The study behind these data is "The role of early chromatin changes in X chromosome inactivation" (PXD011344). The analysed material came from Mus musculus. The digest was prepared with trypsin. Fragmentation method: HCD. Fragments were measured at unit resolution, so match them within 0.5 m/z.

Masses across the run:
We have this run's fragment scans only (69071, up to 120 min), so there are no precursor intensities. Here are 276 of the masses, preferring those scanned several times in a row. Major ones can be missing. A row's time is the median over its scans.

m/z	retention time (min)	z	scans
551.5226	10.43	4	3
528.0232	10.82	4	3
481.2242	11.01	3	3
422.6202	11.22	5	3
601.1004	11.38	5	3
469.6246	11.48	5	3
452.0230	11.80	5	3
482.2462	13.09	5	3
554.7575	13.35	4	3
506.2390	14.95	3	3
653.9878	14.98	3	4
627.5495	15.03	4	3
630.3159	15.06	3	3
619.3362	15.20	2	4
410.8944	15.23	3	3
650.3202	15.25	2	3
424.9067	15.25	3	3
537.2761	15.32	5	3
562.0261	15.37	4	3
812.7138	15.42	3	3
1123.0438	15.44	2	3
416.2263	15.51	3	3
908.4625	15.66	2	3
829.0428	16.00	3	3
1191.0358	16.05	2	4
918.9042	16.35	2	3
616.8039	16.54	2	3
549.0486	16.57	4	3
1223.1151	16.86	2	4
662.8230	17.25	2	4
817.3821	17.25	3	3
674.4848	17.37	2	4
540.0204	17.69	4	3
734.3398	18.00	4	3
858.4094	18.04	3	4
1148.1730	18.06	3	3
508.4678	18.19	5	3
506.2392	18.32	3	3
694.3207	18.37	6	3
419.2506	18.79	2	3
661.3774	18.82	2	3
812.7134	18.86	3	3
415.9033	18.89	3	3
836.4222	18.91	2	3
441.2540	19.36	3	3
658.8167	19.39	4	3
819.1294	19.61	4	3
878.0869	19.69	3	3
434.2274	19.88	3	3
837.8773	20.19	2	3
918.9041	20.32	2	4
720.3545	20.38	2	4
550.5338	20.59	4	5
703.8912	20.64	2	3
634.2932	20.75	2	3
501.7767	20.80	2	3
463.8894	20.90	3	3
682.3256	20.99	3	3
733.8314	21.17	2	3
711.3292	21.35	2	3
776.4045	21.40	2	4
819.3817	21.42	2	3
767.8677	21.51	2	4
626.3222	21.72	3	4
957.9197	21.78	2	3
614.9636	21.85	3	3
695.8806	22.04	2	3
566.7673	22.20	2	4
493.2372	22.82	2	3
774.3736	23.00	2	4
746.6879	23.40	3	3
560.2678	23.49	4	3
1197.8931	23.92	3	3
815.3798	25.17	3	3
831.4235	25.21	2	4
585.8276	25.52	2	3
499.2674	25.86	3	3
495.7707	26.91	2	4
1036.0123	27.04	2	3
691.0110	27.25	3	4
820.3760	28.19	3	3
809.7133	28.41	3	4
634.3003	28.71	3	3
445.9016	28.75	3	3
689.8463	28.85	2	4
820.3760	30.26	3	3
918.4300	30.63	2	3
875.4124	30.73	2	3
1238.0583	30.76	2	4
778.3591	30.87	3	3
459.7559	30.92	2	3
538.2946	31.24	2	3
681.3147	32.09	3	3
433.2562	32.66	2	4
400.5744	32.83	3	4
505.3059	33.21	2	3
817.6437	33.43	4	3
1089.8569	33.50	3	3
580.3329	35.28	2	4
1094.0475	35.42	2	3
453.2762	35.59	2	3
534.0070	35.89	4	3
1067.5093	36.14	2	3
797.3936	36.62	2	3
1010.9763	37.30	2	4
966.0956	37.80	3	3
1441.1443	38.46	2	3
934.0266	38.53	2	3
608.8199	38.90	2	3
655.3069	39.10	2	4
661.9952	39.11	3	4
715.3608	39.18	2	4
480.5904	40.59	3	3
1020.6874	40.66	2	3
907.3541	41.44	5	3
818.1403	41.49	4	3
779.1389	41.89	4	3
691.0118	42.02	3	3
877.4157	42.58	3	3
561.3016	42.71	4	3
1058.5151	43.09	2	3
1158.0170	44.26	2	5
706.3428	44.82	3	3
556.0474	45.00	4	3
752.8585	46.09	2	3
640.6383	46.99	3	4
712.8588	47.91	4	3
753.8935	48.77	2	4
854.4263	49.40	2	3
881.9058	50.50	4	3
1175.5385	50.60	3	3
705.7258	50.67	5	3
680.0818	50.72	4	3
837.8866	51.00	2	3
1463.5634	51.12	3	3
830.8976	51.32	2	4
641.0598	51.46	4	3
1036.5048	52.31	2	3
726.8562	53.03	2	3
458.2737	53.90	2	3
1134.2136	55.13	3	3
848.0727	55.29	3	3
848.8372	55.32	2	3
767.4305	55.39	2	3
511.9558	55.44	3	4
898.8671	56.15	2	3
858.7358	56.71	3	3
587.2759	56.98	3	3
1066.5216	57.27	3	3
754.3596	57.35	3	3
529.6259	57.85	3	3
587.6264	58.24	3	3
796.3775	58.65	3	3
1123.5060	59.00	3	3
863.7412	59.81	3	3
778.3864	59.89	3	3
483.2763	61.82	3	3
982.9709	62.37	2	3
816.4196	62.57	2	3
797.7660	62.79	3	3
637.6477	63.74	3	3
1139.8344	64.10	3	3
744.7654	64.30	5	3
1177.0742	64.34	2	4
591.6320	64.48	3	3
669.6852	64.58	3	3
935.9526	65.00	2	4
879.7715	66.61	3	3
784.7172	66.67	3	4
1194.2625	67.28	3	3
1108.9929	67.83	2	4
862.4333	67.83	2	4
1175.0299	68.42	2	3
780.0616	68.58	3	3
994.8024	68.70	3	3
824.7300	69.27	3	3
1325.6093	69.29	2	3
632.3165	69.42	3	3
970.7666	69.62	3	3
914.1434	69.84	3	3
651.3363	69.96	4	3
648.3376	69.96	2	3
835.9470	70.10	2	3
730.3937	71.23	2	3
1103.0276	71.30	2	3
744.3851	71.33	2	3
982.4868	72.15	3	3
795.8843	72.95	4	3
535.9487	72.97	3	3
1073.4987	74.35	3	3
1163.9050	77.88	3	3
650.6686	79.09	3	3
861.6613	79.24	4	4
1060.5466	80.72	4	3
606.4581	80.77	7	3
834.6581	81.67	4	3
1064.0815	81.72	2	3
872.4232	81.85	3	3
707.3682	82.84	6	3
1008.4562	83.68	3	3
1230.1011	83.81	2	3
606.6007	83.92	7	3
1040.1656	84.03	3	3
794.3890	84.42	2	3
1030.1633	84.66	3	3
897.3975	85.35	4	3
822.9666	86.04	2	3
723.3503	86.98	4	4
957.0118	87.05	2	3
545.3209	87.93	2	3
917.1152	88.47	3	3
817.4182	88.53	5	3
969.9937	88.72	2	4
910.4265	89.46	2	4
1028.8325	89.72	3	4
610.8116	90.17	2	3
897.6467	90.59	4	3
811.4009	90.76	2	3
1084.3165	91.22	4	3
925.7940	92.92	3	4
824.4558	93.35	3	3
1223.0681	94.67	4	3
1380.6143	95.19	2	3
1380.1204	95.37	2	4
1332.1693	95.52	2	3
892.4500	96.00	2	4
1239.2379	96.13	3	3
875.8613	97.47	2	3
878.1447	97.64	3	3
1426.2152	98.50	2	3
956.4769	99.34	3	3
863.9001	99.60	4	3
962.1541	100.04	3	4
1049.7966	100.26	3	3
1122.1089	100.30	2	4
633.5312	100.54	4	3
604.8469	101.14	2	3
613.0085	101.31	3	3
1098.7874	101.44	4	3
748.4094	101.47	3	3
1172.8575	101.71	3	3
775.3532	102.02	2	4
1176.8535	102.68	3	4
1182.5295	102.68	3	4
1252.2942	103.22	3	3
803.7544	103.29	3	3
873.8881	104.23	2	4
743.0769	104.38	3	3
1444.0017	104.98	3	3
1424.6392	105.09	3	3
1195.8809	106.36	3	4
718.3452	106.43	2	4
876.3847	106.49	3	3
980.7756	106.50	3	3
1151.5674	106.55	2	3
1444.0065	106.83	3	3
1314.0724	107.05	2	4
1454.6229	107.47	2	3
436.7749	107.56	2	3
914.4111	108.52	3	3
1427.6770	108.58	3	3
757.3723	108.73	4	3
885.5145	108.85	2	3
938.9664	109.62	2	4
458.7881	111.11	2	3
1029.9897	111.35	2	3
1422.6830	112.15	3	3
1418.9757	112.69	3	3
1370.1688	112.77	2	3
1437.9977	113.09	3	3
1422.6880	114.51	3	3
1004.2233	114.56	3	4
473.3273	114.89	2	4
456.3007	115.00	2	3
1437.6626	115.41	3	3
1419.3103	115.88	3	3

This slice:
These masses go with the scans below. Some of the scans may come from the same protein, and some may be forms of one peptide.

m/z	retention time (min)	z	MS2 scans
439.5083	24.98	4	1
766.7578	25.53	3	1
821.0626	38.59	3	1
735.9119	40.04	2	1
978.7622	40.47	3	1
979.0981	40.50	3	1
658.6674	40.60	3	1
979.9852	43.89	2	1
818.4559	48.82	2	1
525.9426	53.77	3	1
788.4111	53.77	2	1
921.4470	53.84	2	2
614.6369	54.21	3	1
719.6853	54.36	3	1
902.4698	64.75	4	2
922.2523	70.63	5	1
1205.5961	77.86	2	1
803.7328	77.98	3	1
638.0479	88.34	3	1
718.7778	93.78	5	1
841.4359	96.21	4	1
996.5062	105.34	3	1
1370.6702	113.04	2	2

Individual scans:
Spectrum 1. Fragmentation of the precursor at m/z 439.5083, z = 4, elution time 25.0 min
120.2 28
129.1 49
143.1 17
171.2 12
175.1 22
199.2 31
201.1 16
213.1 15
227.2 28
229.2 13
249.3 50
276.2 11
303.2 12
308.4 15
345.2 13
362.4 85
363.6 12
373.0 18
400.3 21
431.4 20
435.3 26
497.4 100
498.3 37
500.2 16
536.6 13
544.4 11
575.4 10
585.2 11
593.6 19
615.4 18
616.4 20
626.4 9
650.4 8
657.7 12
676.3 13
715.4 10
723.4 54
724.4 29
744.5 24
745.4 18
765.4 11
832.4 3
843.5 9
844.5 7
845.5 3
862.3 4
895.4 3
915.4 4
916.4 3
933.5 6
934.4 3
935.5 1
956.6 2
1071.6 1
Putative IDs: {"QEALKNDLVEALKRK": "very high"}
Protein: Isoform 2 of F-actin-capping protein subunit beta (Capzb, P47757-2) (or a close relative)
Fragment assignments:
m/z 303.2: y2
m/z 431.4: y3
m/z 544.4: y4
m/z 615.4: y5
m/z 308.4: y5^2
m/z 744.5: y6
m/z 373.0: y6^2
m/z 843.5: y7
m/z 956.6: y8
m/z 1071.6: y9
m/z 536.6: y9^2
m/z 593.6: y10^2
m/z 657.7: y11^2
m/z 500.2: y13^3
m/z 400.3: b7^2
m/z 129.1: y1-18
m/z 895.4: b8-17
m/z 497.4: b9-18^2
m/z 435.3: p-18^4

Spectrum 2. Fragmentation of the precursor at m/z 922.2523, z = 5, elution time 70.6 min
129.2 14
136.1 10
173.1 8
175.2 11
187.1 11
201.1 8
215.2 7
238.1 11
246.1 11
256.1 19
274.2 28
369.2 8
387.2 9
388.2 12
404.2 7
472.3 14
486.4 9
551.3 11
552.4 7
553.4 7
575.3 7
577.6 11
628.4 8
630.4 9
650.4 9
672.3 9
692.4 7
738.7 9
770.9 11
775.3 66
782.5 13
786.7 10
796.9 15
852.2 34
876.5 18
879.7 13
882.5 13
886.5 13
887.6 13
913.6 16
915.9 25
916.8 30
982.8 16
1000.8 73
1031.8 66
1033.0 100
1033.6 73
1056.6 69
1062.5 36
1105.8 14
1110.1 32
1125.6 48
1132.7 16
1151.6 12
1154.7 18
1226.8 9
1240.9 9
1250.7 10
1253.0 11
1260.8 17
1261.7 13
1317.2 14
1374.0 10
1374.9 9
Putative IDs: unassigned

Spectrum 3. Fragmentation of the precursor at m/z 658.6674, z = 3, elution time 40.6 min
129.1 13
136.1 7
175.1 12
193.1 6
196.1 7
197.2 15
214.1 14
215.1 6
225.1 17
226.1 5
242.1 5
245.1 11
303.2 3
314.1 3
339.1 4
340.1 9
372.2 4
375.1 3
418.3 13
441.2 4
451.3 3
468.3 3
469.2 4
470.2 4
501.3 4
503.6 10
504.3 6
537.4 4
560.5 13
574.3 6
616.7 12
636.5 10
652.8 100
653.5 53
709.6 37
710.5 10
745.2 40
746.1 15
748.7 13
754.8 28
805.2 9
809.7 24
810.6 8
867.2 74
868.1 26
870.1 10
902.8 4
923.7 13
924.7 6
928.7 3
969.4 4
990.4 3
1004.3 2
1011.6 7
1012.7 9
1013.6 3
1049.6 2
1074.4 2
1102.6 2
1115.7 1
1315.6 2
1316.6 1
Putative IDs: {"QLDEANALLRTESDTAAR": "very high"}
Protein: Rho-associated protein kinase 2 (Rock2, P70336)
Fragment assignments:
m/z 175.1: y1
m/z 418.3: y4
m/z 375.1: y7^2
m/z 503.6: y9^2
m/z 560.5: y10^2
m/z 616.7: y11^2
m/z 709.6: y13^2
m/z 745.2: y14^2
m/z 809.7: y15^2
m/z 867.2: y16^2
m/z 923.7: y17^2
m/z 242.1: b2
m/z 225.1: b2-17
m/z 339.1: b3-18
m/z 340.1: b3-17
m/z 468.3: b4-18
m/z 469.2: b4-17
m/z 214.1: a2

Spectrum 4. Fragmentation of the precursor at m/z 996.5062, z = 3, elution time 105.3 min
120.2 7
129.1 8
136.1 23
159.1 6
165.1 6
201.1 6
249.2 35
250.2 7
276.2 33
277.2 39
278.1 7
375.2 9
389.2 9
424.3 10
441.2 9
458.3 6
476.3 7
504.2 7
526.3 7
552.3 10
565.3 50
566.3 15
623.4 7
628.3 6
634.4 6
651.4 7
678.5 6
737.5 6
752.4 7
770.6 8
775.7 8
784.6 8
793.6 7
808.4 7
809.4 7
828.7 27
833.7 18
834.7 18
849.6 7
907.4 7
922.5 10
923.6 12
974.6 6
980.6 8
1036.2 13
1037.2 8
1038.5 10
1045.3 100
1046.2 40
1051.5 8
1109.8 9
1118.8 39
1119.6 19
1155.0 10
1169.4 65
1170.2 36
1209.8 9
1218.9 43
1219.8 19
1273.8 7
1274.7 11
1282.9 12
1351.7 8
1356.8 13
Putative IDs: {"YLFQVTFPFTASPHALEMTQIPSSFK": "very high"}
Protein: Unconventional myosin-Va (Myo5c, E9Q1F5)
Fragment assignments:
m/z 565.3: y5
m/z 678.5: y6
m/z 907.4: y8
m/z 1038.5: y9
m/z 1351.7: y12
m/z 793.6: y14^2
m/z 1045.3: y19^2
m/z 1118.8: y20^2
m/z 1169.4: y21^2
m/z 1218.9: y22^2
m/z 1282.9: y23^2
m/z 277.2: b2
m/z 424.3: b3
m/z 552.3: b4
m/z 651.4: b5
m/z 752.4: b6
m/z 129.1: y1-18
m/z 276.2: y2-18
m/z 784.6: y14-18^2
m/z 1036.2: y19-18^2
m/z 1109.8: y20-18^2
m/z 1209.8: y22-18^2
m/z 1273.8: y23-18^2
m/z 634.4: b5-17
m/z 249.2: a2
m/z 120.2: imm. F
m/z 136.1: imm. Y
m/z 566.3: y5+i

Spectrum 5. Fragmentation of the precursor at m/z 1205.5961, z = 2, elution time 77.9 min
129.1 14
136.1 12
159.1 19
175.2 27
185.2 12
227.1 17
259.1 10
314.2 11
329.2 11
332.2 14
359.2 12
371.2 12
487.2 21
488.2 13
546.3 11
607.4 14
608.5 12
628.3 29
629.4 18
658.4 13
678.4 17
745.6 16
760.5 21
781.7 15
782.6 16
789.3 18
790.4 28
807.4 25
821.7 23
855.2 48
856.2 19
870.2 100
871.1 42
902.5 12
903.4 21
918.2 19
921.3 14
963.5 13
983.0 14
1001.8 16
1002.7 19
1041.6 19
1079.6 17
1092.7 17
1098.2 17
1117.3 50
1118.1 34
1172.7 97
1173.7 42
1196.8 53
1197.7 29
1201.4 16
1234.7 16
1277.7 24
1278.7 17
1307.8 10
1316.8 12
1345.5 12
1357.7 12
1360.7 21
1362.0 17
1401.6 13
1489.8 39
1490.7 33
Putative IDs: {"LTSENMMIPDFKQQISELER with an M+1 precursor": "high"}
Protein: Unconventional myosin-Va (Myo5c, E9Q1F5)
Fragment assignments:
m/z 175.2: y1
m/z 546.3: y4
m/z 1002.7: y8
m/z 1277.7: y10
m/z 1489.8: y12
m/z 745.6: y12^2
m/z 1098.2: y18^2
m/z 807.4: b7
m/z 658.4: b6-18
m/z 789.3: b7-18
m/z 790.4: b7-17
m/z 902.5: b8-18
m/z 903.4: b8-17
m/z 1278.7: y10+i
m/z 1490.7: y12+i

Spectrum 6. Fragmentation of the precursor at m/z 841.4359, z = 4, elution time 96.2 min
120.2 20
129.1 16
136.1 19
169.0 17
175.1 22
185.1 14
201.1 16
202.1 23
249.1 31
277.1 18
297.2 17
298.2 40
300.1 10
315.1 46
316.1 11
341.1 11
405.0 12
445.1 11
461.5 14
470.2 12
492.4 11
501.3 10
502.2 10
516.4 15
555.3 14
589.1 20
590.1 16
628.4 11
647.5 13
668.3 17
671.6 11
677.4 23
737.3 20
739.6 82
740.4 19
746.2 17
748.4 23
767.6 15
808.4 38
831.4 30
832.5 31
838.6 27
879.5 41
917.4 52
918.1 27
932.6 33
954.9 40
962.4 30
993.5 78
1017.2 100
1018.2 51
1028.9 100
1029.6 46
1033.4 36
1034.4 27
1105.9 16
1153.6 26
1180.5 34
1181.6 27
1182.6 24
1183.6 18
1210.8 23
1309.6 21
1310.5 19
Putative IDs: {"NSLADLDSQLQEQERIINISYALASEASKR": "very high"}
Protein: Isoform 2 of Pleckstrin homology domain-containing family A member 7 (Plekha7, Q3UIL6-2) (or a close relative)
Fragment assignments:
m/z 175.1: y1
m/z 461.5: y4
m/z 677.4: y6
m/z 748.4: y7
m/z 932.6: y9
m/z 1153.6: y20^2
m/z 917.4: y24^3
m/z 954.9: y25^3
m/z 993.5: y26^3
m/z 1017.2: y27^3
m/z 202.1: b2
m/z 315.1: b3
m/z 501.3: b5
m/z 185.1: b2-17
m/z 297.2: b3-18
m/z 298.2: b3-17
m/z 136.1: imm. Y

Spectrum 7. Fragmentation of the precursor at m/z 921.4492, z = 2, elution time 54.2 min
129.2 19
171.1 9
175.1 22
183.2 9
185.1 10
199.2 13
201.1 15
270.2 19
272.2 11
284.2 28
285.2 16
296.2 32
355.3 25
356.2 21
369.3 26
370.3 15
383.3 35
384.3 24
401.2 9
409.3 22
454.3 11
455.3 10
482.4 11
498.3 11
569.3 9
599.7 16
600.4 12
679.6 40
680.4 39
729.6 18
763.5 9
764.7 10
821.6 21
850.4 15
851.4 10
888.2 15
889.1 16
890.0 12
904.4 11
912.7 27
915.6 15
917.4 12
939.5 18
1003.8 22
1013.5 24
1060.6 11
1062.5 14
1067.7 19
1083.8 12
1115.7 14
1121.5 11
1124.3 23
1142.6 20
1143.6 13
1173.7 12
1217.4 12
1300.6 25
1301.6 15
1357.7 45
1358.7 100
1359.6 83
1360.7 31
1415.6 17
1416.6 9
Putative IDs: {"VTLLDGTEYSCDLEKR": "very high"}
Protein: Band 4.1-like protein 2 (Epb41l2, O70318)
Fragment assignments:
m/z 175.1: y1
m/z 763.5: y6
m/z 850.4: y7
m/z 1013.5: y8
m/z 1142.6: y9
m/z 1300.6: y11
m/z 1415.6: y12
m/z 821.6: y14^2
m/z 201.1: b2
m/z 183.2: b2-18
m/z 296.2: b3-18
m/z 409.3: b4-18
m/z 912.7: p-18^2
m/z 851.4: y7+i
m/z 1143.6: y9+i
m/z 1301.6: y11+i
m/z 1416.6: y12+i

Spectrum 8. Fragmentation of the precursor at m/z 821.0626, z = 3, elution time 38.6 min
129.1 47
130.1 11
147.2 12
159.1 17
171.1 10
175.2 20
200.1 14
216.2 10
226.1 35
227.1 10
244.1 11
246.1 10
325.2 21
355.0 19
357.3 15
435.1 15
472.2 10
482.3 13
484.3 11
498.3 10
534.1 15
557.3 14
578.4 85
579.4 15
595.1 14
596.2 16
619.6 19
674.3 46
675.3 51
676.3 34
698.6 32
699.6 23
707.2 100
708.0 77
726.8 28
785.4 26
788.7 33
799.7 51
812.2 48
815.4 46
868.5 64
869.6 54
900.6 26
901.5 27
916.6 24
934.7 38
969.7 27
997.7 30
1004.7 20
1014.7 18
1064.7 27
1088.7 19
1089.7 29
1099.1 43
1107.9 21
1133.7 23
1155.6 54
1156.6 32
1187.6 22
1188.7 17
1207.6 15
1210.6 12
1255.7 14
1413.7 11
Putative IDs: unidentified

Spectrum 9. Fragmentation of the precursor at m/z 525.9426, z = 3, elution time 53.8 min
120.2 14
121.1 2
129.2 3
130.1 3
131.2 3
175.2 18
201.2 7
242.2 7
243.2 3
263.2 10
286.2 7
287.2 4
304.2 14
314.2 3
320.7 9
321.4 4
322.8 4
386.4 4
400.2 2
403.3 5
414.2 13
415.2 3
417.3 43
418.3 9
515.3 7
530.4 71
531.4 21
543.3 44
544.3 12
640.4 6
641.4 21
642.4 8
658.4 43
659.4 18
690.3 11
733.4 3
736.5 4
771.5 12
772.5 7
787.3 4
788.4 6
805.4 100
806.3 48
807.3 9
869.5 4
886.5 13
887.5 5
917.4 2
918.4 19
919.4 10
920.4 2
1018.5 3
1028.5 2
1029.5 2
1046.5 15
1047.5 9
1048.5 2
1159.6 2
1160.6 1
Putative IDs: {"REQEFDLQLLER": "very high"}
Protein: Isoform 2 of Pleckstrin homology domain-containing family A member 7 (Plekha7, Q3UIL6-2) (or a close relative)
Fragment assignments:
m/z 175.2: y1
m/z 304.2: y2
m/z 417.3: y3
m/z 530.4: y4
m/z 658.4: y5
m/z 771.5: y6
m/z 886.5: y7
m/z 414.2: b3
m/z 543.3: b4
m/z 690.3: b5
m/z 805.4: b6
m/z 403.3: b6^2
m/z 918.4: b7
m/z 1046.5: b8
m/z 1159.6: b9
m/z 400.2: y3-17
m/z 640.4: y5-18
m/z 641.4: y5-17
m/z 869.5: y7-17
m/z 263.2: b4-18^2
m/z 787.3: b6-18
m/z 788.4: b6-17
m/z 1028.5: b8-18
m/z 1029.5: b8-17
m/z 129.2: a1
m/z 120.2: imm. F
m/z 415.2: b3+i
m/z 418.3: y3+i
m/z 531.4: y4+i
m/z 544.3: b4+i
m/z 642.4: y5-17+i
m/z 659.4: y5+i
m/z 772.5: y6+i
m/z 806.3: b6+i
m/z 887.5: y7+i
m/z 919.4: b7+i
m/z 1047.5: b8+i
m/z 1160.6: b9+i

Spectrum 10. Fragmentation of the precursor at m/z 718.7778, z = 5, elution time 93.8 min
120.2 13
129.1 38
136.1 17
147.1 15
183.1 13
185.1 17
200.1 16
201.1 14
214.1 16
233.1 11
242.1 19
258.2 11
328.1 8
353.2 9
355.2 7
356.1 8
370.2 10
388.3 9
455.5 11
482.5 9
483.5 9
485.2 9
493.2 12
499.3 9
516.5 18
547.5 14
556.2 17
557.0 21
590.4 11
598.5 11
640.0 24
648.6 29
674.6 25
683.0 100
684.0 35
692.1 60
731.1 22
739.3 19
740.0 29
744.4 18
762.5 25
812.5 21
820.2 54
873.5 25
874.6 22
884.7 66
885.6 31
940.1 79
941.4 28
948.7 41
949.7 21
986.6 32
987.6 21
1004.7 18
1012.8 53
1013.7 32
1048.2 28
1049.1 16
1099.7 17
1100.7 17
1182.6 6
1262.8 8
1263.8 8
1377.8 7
Putative IDs: {"QLQKEHEAFLASLAGAQEDFNYLLELDKQIK": "very high"}
Protein: Spectrin alpha chain, erythrocytic 1 (Spta1, P08032)
Fragment assignments:
m/z 147.1: y1
m/z 388.3: y3
m/z 516.5: y4
m/z 744.4: y6
m/z 873.5: y7
m/z 986.6: y8
m/z 1099.7: y9
m/z 1262.8: y10
m/z 762.5: y12^2
m/z 820.2: y13^2
m/z 884.7: y14^2
m/z 948.7: y15^2
m/z 1012.8: y17^2
m/z 1048.2: y18^2
m/z 242.1: b2
m/z 370.2: b3
m/z 556.2: b9^2
m/z 648.6: b11^2
m/z 692.1: b12^2
m/z 812.5: b15^2
m/z 129.1: y1-18
m/z 499.3: y4-17
m/z 353.2: b3-17
m/z 214.1: a2
m/z 120.2: imm. F
m/z 136.1: imm. Y
m/z 987.6: y8+i
m/z 1263.8: y10+i

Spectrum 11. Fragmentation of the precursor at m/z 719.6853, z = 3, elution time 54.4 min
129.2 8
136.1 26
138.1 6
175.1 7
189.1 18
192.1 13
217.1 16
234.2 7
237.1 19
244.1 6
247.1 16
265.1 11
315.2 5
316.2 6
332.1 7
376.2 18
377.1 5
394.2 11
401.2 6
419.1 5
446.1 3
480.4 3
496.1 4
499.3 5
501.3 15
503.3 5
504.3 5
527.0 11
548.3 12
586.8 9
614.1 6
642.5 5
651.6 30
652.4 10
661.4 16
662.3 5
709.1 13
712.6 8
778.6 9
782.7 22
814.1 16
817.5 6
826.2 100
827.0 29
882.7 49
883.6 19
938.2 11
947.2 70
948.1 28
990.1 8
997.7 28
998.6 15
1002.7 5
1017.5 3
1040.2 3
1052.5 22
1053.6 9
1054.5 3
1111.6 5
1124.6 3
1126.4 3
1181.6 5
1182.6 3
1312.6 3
Putative IDs: {"YTEISFDERNQIIGANMR": "very high"}
Protein: Unconventional myosin-Va (Myo5c, E9Q1F5)
Fragment assignments:
m/z 175.1: y1
m/z 548.3: y5
m/z 661.4: y6
m/z 586.8: y10^2
m/z 651.6: y11^2
m/z 709.1: y12^2
m/z 782.7: y13^2
m/z 826.2: y14^2
m/z 882.7: y15^2
m/z 947.2: y16^2
m/z 997.7: y17^2
m/z 265.1: b2
m/z 394.2: b3
m/z 642.5: y11-18^2
m/z 938.2: y16-18^2
m/z 247.1: b2-18
m/z 376.2: b3-18
m/z 237.1: a2
m/z 136.1: imm. Y
m/z 377.1: b3-18+i
m/z 662.3: y6+i

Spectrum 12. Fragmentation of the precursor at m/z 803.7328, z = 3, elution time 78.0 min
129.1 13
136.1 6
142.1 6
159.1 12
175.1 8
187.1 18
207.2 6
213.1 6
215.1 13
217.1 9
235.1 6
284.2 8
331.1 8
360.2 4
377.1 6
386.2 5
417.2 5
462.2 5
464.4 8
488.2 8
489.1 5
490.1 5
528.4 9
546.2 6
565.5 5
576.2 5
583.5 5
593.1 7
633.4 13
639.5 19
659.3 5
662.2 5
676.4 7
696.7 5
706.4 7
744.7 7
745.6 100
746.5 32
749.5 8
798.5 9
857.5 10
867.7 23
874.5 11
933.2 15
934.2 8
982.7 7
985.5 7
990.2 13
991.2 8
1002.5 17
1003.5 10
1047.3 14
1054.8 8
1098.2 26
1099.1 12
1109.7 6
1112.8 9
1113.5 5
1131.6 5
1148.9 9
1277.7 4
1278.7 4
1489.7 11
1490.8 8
Putative IDs: {"LTSENMMIPDFKQQISELER": "very high"}
Protein: Unconventional myosin-Va (Myo5c, E9Q1F5)
Fragment assignments:
m/z 175.1: y1
m/z 417.2: y3
m/z 546.2: y4
m/z 633.4: y5
m/z 874.5: y7
m/z 1002.5: y8
m/z 1277.7: y10
m/z 639.5: y10^2
m/z 1489.7: y12
m/z 745.6: y12^2
m/z 867.7: y14^2
m/z 933.2: y15^2
m/z 990.2: y16^2
m/z 1054.8: y17^2
m/z 1098.2: y18^2
m/z 1148.9: y19^2
m/z 215.1: b2
m/z 676.4: b6
m/z 857.5: y7-17
m/z 985.5: y8-17
m/z 284.2: b3-18
m/z 659.3: b6-17
m/z 187.1: a2
m/z 528.4: y4-18 or b5-17
m/z 1003.5: y8+i
m/z 1490.8: y12+i

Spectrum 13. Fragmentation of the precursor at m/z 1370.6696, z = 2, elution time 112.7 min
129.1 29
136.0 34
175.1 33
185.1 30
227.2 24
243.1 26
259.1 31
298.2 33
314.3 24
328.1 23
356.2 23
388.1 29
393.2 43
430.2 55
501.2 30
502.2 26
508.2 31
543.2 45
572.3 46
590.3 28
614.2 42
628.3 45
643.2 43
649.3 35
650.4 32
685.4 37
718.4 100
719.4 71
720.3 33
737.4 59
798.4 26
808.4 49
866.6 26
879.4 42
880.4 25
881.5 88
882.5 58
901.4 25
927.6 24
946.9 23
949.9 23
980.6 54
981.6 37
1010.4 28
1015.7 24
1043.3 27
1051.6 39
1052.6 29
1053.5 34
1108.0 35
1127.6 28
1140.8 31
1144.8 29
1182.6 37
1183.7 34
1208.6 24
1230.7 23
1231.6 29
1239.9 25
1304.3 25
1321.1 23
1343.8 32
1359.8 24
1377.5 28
Putative IDs: unidentified

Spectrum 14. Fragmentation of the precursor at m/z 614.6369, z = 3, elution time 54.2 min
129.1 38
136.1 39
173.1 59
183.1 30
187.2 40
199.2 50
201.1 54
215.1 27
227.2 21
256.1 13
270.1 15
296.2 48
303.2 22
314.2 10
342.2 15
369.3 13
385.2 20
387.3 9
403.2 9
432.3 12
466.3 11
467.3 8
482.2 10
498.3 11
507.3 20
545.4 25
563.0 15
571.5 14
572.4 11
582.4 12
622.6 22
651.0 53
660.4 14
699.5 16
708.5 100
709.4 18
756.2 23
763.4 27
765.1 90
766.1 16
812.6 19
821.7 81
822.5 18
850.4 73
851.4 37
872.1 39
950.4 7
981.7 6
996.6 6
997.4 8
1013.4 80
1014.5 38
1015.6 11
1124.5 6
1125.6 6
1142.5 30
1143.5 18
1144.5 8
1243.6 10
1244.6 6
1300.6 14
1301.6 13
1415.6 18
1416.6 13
Same neutral mass as scan 7, in a different charge state and at about the same time. The peaks in common include that scan's b2, y6, y7, y8, y9, y11, y12 and y14^2.
Putative IDs: {"VTLLDGTEYSCDLEKR": "very high"}
Protein: Band 4.1-like protein 2 (Epb41l2, O70318)
Fragment assignments:
m/z 303.2: y2
m/z 432.3: y3
m/z 545.4: y4
m/z 660.4: y5
m/z 763.4: y6
m/z 850.4: y7
m/z 1013.4: y8
m/z 507.3: y8^2
m/z 1142.5: y9
m/z 1243.6: y10
m/z 622.6: y10^2
m/z 1300.6: y11
m/z 651.0: y11^2
m/z 1415.6: y12
m/z 708.5: y12^2
m/z 765.1: y13^2
m/z 821.7: y14^2
m/z 872.1: y15^2
m/z 201.1: b2
m/z 314.2: b3
m/z 996.6: y8-17
m/z 498.3: y8-18^2
m/z 1124.5: y9-18
m/z 699.5: y12-18^2
m/z 812.6: y14-18^2
m/z 183.1: b2-18
m/z 296.2: b3-18
m/z 173.1: a2
m/z 136.1: imm. Y
m/z 851.4: y7+i
m/z 1014.5: y8+i
m/z 1143.5: y9+i
m/z 1244.6: y10+i
m/z 1301.6: y11+i
m/z 1416.6: y12+i

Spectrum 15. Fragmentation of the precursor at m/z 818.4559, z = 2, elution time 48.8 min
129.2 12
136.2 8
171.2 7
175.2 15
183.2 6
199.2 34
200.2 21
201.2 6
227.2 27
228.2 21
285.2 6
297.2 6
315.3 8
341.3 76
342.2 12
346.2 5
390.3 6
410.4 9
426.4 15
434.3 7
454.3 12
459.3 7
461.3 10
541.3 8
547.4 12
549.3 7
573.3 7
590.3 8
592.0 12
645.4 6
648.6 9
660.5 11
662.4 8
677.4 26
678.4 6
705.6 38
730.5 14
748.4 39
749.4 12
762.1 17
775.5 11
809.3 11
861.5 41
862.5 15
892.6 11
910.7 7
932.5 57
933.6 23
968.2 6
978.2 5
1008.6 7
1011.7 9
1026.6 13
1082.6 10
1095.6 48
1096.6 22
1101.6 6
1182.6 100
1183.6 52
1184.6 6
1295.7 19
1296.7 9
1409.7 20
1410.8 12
Relative to scan 6, this peptide measures about 1726.82 Da lighter. The peaks in common include scan 6's y1, y4, y6, y7 and y9.
Putative IDs: {"IINISYALASEASKR": "very high"}
Protein: Isoform 2 of Pleckstrin homology domain-containing family A member 7 (Plekha7, Q3UIL6-2) (or a close relative)
Fragment assignments:
m/z 175.2: y1
m/z 390.3: y3
m/z 461.3: y4
m/z 590.3: y5
m/z 677.4: y6
m/z 748.4: y7
m/z 861.5: y8
m/z 932.5: y9
m/z 1095.6: y10
m/z 1182.6: y11
m/z 592.0: y11^2
m/z 1295.7: y12
m/z 648.6: y12^2
m/z 1409.7: y13
m/z 705.6: y13^2
m/z 762.1: y14^2
m/z 227.2: b2
m/z 341.3: b3
m/z 454.3: b4
m/z 541.3: b5
m/z 775.5: b7
m/z 285.2: y2-18
m/z 573.3: y5-17
m/z 730.5: y7-18
m/z 199.2: a2
m/z 426.4: a4
m/z 809.3: p-18^2
m/z 136.2: imm. Y
m/z 678.4: y6+i
m/z 749.4: y7+i
m/z 862.5: y8+i
m/z 933.6: y9+i
m/z 1096.6: y10+i
m/z 1183.6: y11+i
m/z 1296.7: y12+i
m/z 1410.8: y13+i

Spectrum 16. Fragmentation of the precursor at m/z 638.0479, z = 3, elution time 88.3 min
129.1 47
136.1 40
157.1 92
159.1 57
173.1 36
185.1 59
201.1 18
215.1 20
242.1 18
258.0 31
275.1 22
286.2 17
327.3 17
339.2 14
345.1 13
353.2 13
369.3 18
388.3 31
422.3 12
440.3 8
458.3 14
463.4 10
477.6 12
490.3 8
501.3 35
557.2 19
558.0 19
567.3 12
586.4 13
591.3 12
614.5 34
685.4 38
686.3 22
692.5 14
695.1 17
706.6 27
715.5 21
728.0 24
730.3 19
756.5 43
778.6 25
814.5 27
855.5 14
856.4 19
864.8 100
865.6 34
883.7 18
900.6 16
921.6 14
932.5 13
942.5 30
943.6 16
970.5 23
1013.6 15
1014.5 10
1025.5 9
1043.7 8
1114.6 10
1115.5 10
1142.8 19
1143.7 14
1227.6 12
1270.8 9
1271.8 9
Putative IDs: {"AITATALKEAWAAIILQK": "very high"}
Protein: Unconventional myosin-Va (Myo5c, E9Q1F5)
Fragment assignments:
m/z 275.1: y2
m/z 388.3: y3
m/z 501.3: y4
m/z 685.4: y6
m/z 756.5: y7
m/z 942.5: y8
m/z 1013.6: y9
m/z 1270.8: y11
m/z 692.5: y12^2
m/z 728.0: y13^2
m/z 778.6: y14^2
m/z 864.8: y16^2
m/z 185.1: b2
m/z 286.2: b3
m/z 458.3: b5
m/z 970.5: b10
m/z 1227.6: b12
m/z 706.6: b14^2
m/z 883.7: b17^2
m/z 129.1: y1-18
m/z 855.5: y16-18^2
m/z 339.2: b4-18
m/z 440.3: b5-18
m/z 157.1: a2
m/z 258.0: a3 or y2-17
m/z 614.5: y5 or b12^2
m/z 159.1: imm. W
m/z 686.3: y6+i
m/z 943.6: y8+i
m/z 1014.5: y9+i
m/z 1271.8: y11+i

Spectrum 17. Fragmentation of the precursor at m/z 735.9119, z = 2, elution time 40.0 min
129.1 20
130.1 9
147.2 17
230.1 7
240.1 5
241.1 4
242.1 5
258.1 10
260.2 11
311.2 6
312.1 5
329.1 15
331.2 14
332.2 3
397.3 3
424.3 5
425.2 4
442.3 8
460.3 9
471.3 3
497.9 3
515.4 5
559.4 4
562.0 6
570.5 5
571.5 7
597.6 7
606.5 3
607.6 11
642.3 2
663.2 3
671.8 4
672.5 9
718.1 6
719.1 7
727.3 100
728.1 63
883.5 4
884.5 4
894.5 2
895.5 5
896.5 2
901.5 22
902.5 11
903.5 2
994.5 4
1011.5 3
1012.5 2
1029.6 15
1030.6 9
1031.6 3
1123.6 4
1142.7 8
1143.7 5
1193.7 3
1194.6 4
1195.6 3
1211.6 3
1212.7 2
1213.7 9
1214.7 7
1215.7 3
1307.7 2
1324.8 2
Relative to scan 1, the neutral mass is about 284.19 Da lighter. Shifted by that mass: scan 1's y3 to 147.2 (y1 here), y4 to 260.2 (y2 here), y5 to 331.2 (y3 here), y6 to 460.3 (y4 here), y7 to 559.4 (y5 here).
Putative IDs: {"QEALKNDLVEALK": "very high"}
Protein: Isoform 2 of F-actin-capping protein subunit beta (Capzb, P47757-2) (or a close relative)
Fragment assignments:
m/z 147.2: y1
m/z 260.2: y2
m/z 331.2: y3
m/z 460.3: y4
m/z 559.4: y5
m/z 672.5: y6
m/z 901.5: y8
m/z 1029.6: y9
m/z 515.4: y9^2
m/z 1142.7: y10
m/z 1213.7: y11
m/z 607.6: y11^2
m/z 258.1: b2
m/z 329.1: b3
m/z 1011.5: b9
m/z 1211.6: b11
m/z 129.1: y1-18
m/z 242.1: y2-18
m/z 883.5: y8-18
m/z 240.1: b2-18
m/z 311.2: b3-18
m/z 424.3: b4-18
m/z 894.5: b8-18
m/z 895.5: b8-17
m/z 994.5: b9-17
m/z 1123.6: b10-17
m/z 1193.7: b11-18
m/z 1194.6: b11-17
m/z 1307.7: b12-17
m/z 230.1: a2
m/z 442.3: b4 or y4-18
m/z 727.3: p-18^2
m/z 896.5: b8-17+i
m/z 902.5: y8+i
m/z 1030.6: y9+i
m/z 1143.7: y10+i
m/z 1195.6: b11-17+i
m/z 1212.7: b11+i
m/z 1214.7: y11+i

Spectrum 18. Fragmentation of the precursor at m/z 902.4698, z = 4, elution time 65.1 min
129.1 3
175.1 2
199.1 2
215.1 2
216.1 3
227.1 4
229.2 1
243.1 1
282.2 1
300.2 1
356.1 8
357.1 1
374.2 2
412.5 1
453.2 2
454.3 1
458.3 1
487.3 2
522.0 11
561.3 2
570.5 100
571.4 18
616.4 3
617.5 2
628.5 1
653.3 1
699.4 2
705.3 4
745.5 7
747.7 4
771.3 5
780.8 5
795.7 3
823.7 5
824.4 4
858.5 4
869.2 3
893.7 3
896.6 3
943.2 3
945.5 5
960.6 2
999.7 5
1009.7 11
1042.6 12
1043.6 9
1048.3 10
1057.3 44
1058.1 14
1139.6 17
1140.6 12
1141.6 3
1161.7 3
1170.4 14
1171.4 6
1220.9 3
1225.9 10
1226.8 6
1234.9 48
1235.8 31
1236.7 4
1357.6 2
Putative IDs: {"ELSKPEKVSIPERYVELDPEEPPSLEELQAR": "very high"}
Protein: Isoform 2 of Pleckstrin homology domain-containing family A member 7 (Plekha7, Q3UIL6-2) (or a close relative)
Fragment assignments:
m/z 616.4: y5
m/z 745.5: y6
m/z 858.5: y7
m/z 945.5: y8
m/z 1042.6: y9
m/z 522.0: y9^2
m/z 1139.6: y10
m/z 570.5: y10^2
m/z 943.2: b16^2
m/z 999.7: b17^2
m/z 1057.3: b18^2
m/z 1170.4: b20^2
m/z 1234.9: b21^2
m/z 823.7: b21^3
m/z 356.1: y3-18
m/z 1048.3: b18-18^2
m/z 1225.9: b21-18^2
m/z 357.1: y3-18+i
m/z 1043.6: y9+i
m/z 1140.6: y10+i

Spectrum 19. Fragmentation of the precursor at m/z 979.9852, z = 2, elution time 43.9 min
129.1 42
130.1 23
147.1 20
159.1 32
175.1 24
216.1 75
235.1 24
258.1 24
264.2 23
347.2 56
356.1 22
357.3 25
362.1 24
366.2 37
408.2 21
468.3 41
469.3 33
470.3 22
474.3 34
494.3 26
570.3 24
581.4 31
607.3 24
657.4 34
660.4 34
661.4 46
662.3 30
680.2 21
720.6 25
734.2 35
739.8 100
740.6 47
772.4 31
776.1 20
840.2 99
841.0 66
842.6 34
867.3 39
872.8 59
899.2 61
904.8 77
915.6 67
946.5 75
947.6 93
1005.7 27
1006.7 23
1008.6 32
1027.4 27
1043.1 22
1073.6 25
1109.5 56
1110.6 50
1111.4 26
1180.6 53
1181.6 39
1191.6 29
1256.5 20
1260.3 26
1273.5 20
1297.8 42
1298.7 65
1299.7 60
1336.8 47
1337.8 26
Putative IDs: {"SQMFEGVATVHDSPVQVK": "very high"}
Protein: LIM and calponin homology domains-containing protein 1 (Limch1, Q3UH68)
Fragment assignments:
m/z 147.1: y1
m/z 570.3: y5
m/z 657.4: y6
m/z 772.4: y7
m/z 1008.6: y9
m/z 1109.5: y10
m/z 1180.6: y11
m/z 1336.8: y13
m/z 872.8: y16^2
m/z 216.1: b2
m/z 347.2: b3
m/z 494.3: b4
m/z 680.2: b6
m/z 129.1: y1-18
m/z 357.3: y3-17
m/z 1181.6: y11+i
m/z 1337.8: y13+i

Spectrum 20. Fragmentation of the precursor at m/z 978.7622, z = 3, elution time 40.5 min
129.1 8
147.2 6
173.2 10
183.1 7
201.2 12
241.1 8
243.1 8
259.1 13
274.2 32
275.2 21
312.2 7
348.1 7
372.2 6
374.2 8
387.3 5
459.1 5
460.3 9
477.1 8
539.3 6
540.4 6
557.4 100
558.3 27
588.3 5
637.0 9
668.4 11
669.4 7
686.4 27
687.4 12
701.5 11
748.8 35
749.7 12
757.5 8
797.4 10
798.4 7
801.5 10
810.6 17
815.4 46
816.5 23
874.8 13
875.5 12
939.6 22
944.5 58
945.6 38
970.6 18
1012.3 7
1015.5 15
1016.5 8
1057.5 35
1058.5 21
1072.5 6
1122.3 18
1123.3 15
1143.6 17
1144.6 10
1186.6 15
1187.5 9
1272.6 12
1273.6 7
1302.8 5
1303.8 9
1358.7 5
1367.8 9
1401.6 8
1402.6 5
Putative IDs: {"VTEGTIREEQEECDEELEEEPGQGAK": "very high"}
Protein: Band 4.1-like protein 2 (Epb41l2, O70318)
Fragment assignments:
m/z 147.2: y1
m/z 275.2: y3
m/z 460.3: y5
m/z 557.4: y6
m/z 686.4: y7
m/z 815.4: y8
m/z 944.5: y9
m/z 1057.5: y10
m/z 1186.6: y11
m/z 1367.8: y24^2
m/z 201.2: b2
m/z 387.3: b4
m/z 757.5: b7
m/z 1015.5: b9
m/z 1143.6: b10
m/z 1272.6: b11
m/z 637.0: b11^2
m/z 1401.6: b12
m/z 701.5: b12^2
m/z 810.6: b14^2
m/z 874.8: b15^2
m/z 939.6: b16^2
m/z 129.1: y1-18
m/z 539.3: y6-18
m/z 540.4: y6-17
m/z 668.4: y7-18
m/z 797.4: y8-18
m/z 1358.7: y24-18^2
m/z 183.1: b2-18
m/z 312.2: b3-18
m/z 801.5: b14-18^2
m/z 173.2: a2
m/z 558.3: y6+i
m/z 687.4: y7+i
m/z 816.5: y8+i
m/z 945.6: y9+i
m/z 1016.5: b9+i
m/z 1058.5: y10+i
m/z 1144.6: b10+i
m/z 1187.5: y11+i
m/z 1273.6: b11+i
m/z 1402.6: b12+i

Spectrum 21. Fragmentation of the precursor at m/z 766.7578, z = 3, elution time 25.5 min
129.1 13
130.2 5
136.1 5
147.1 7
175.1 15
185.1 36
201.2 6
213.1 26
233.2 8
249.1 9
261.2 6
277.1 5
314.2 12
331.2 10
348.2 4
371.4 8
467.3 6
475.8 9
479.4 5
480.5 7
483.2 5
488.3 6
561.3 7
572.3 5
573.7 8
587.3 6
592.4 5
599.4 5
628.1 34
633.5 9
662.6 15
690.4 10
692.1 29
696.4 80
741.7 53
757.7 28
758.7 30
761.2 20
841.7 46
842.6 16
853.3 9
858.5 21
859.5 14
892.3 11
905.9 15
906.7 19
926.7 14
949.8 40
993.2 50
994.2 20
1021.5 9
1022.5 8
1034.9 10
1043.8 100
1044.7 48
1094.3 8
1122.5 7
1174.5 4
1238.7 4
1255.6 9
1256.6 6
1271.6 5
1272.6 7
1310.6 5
Putative IDs: {"IVTSSETVVKPMTRPQAINAR": "very high"}
Protein: Unconventional myosin-Va (Myo5c, E9Q1F5)
Fragment assignments:
m/z 175.1: y1
m/z 628.1: y11^2
m/z 692.1: y12^2
m/z 741.7: y13^2
m/z 841.7: y15^2
m/z 905.9: y16^2
m/z 949.8: y17^2
m/z 633.5: y17^3
m/z 993.2: y18^2
m/z 662.6: y18^3
m/z 1043.8: y19^2
m/z 696.4: y19^3
m/z 213.1: b2
m/z 314.2: b3
m/z 488.3: b5
m/z 1272.6: b12
m/z 599.4: b6-18
m/z 185.1: a2
m/z 761.2: p-18^3

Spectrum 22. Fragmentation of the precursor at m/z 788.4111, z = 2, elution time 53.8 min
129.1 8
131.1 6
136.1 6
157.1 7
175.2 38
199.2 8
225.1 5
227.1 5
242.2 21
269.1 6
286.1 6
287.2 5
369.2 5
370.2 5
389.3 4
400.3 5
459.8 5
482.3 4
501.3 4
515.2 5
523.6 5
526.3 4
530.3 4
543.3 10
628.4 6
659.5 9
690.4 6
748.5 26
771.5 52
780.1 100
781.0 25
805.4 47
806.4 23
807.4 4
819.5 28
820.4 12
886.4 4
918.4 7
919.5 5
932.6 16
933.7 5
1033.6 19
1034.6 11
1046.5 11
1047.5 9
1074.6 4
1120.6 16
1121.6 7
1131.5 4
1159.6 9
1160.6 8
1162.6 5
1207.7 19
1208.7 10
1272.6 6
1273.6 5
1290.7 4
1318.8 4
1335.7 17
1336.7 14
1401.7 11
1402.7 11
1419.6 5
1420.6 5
The same neutral mass as scan 9, at another charge and at about the same time. Recurring here: that scan's b6, b7, b8, b9, y1, y4, y6 and y7.
Putative IDs: {"REQEFDLQLLER": "very high"}
Protein: Isoform 2 of Pleckstrin homology domain-containing family A member 7 (Plekha7, Q3UIL6-2) (or a close relative)
Fragment assignments:
m/z 175.2: y1
m/z 530.3: y4
m/z 771.5: y6
m/z 886.4: y7
m/z 1033.6: y8
m/z 1162.6: y9
m/z 1290.7: y10
m/z 1419.6: y11
m/z 543.3: b4
m/z 690.4: b5
m/z 805.4: b6
m/z 918.4: b7
m/z 1046.5: b8
m/z 1159.6: b9
m/z 1401.7: b11
m/z 157.1: y1-18
m/z 400.3: y3-17
m/z 1402.7: y11-17
m/z 269.1: b2-17
m/z 526.3: b4-17
m/z 129.1: a1
m/z 515.2: a4
m/z 1131.5: a9
m/z 806.4: b6+i
m/z 919.5: b7+i
m/z 1034.6: y8+i
m/z 1047.5: b8+i
m/z 1160.6: b9+i

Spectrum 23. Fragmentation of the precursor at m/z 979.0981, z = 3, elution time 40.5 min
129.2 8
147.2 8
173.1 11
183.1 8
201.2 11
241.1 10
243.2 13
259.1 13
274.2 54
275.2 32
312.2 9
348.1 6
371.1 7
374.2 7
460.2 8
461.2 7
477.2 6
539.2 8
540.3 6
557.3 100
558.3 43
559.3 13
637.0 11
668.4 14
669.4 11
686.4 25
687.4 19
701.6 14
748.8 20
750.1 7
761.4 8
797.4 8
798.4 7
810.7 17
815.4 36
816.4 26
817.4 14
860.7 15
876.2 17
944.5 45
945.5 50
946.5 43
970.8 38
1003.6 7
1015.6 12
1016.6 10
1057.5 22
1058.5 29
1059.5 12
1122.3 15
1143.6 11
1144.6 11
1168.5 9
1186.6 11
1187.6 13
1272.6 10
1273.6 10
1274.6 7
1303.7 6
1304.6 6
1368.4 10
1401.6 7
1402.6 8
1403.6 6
Putative IDs: {"VTEGTIREEQEECDEELEEEPGQGAK with an M+1 precursor": "high"}
Protein: Band 4.1-like protein 2 (Epb41l2, O70318)
Fragment assignments:
m/z 147.2: y1
m/z 275.2: y3
m/z 557.3: y6
m/z 686.4: y7
m/z 815.4: y8
m/z 944.5: y9
m/z 1057.5: y10
m/z 1186.6: y11
m/z 201.2: b2
m/z 1015.6: b9
m/z 1143.6: b10
m/z 1272.6: b11
m/z 637.0: b11^2
m/z 1401.6: b12
m/z 701.6: b12^2
m/z 129.2: y1-18
m/z 539.2: y6-18
m/z 668.4: y7-18
m/z 797.4: y8-18
m/z 1168.5: y11-18
m/z 183.1: b2-18
m/z 312.2: b3-18
m/z 173.1: a2
m/z 460.2: y5 or a5
m/z 810.7: b14^2 or y21-18^3
m/z 558.3: y6+i
m/z 1016.6: b9+i

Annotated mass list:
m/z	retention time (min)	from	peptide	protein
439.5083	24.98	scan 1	QEALKNDLVEALKRK	Capzb (or a close relative)
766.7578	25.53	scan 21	IVTSSETVVKPMTRPQAINAR	Myo5c
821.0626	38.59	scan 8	no label	-
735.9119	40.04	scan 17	QEALKNDLVEALK	Capzb (or a close relative)
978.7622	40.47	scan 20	VTEGTIREEQEECDEELEEEPGQGAK	Epb41l2
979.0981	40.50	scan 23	VTEGTIREEQEECDEELEEEPGQGAK with an M+1 precursor	Epb41l2
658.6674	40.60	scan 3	QLDEANALLRTESDTAAR	Rock2
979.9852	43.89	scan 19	SQMFEGVATVHDSPVQVK	Limch1
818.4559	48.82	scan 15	IINISYALASEASKR	Plekha7 (or a close relative)
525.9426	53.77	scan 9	REQEFDLQLLER	Plekha7 (or a close relative)
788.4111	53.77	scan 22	REQEFDLQLLER	Plekha7 (or a close relative)
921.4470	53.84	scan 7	VTLLDGTEYSCDLEKR	Epb41l2
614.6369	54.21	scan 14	VTLLDGTEYSCDLEKR	Epb41l2
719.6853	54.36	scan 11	YTEISFDERNQIIGANMR	Myo5c
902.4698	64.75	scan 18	ELSKPEKVSIPERYVELDPEEPPSLEELQAR	Plekha7 (or a close relative)
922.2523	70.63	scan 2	no label	-
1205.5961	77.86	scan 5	LTSENMMIPDFKQQISELER with an M+1 precursor	Myo5c
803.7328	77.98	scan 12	LTSENMMIPDFKQQISELER	Myo5c
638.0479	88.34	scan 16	AITATALKEAWAAIILQK	Myo5c
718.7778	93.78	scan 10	QLQKEHEAFLASLAGAQEDFNYLLELDKQIK	Spta1
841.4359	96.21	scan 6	NSLADLDSQLQEQERIINISYALASEASKR	Plekha7 (or a close relative)
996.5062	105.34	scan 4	YLFQVTFPFTASPHALEMTQIPSSFK	Myo5c
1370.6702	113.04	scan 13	no label	-

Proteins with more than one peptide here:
- Scans 1 and 17: 2 peptides of Isoform 2 of F-actin-capping protein subunit beta (Capzb, P47757-2). These scans cover residues 255-269 of its 272 residues. Each could also come from a close relative.
- Scans 4, 5, 11, 12, 16 and 21: 5 peptides of Unconventional myosin-Va (Myo5c, E9Q1F5). These scans cover residues 221-238, 378-398, 799-816, 1204-1223 and 1710-1735 of its 1742 residues.
- Scans 6, 9, 15, 18 and 22: 4 peptides of Isoform 2 of Pleckstrin homology domain-containing family A member 7 (Plekha7, Q3UIL6-2). These scans cover residues 1119-1130, 1168-1198 and 1225-1254 of its 1266 residues. Each could also come from a close relative.
- Scans 7, 14, 20 and 23: 2 peptides of Band 4.1-like protein 2 (Epb41l2, O70318). These scans cover residues 215-230 and 744-769 of its 988 residues.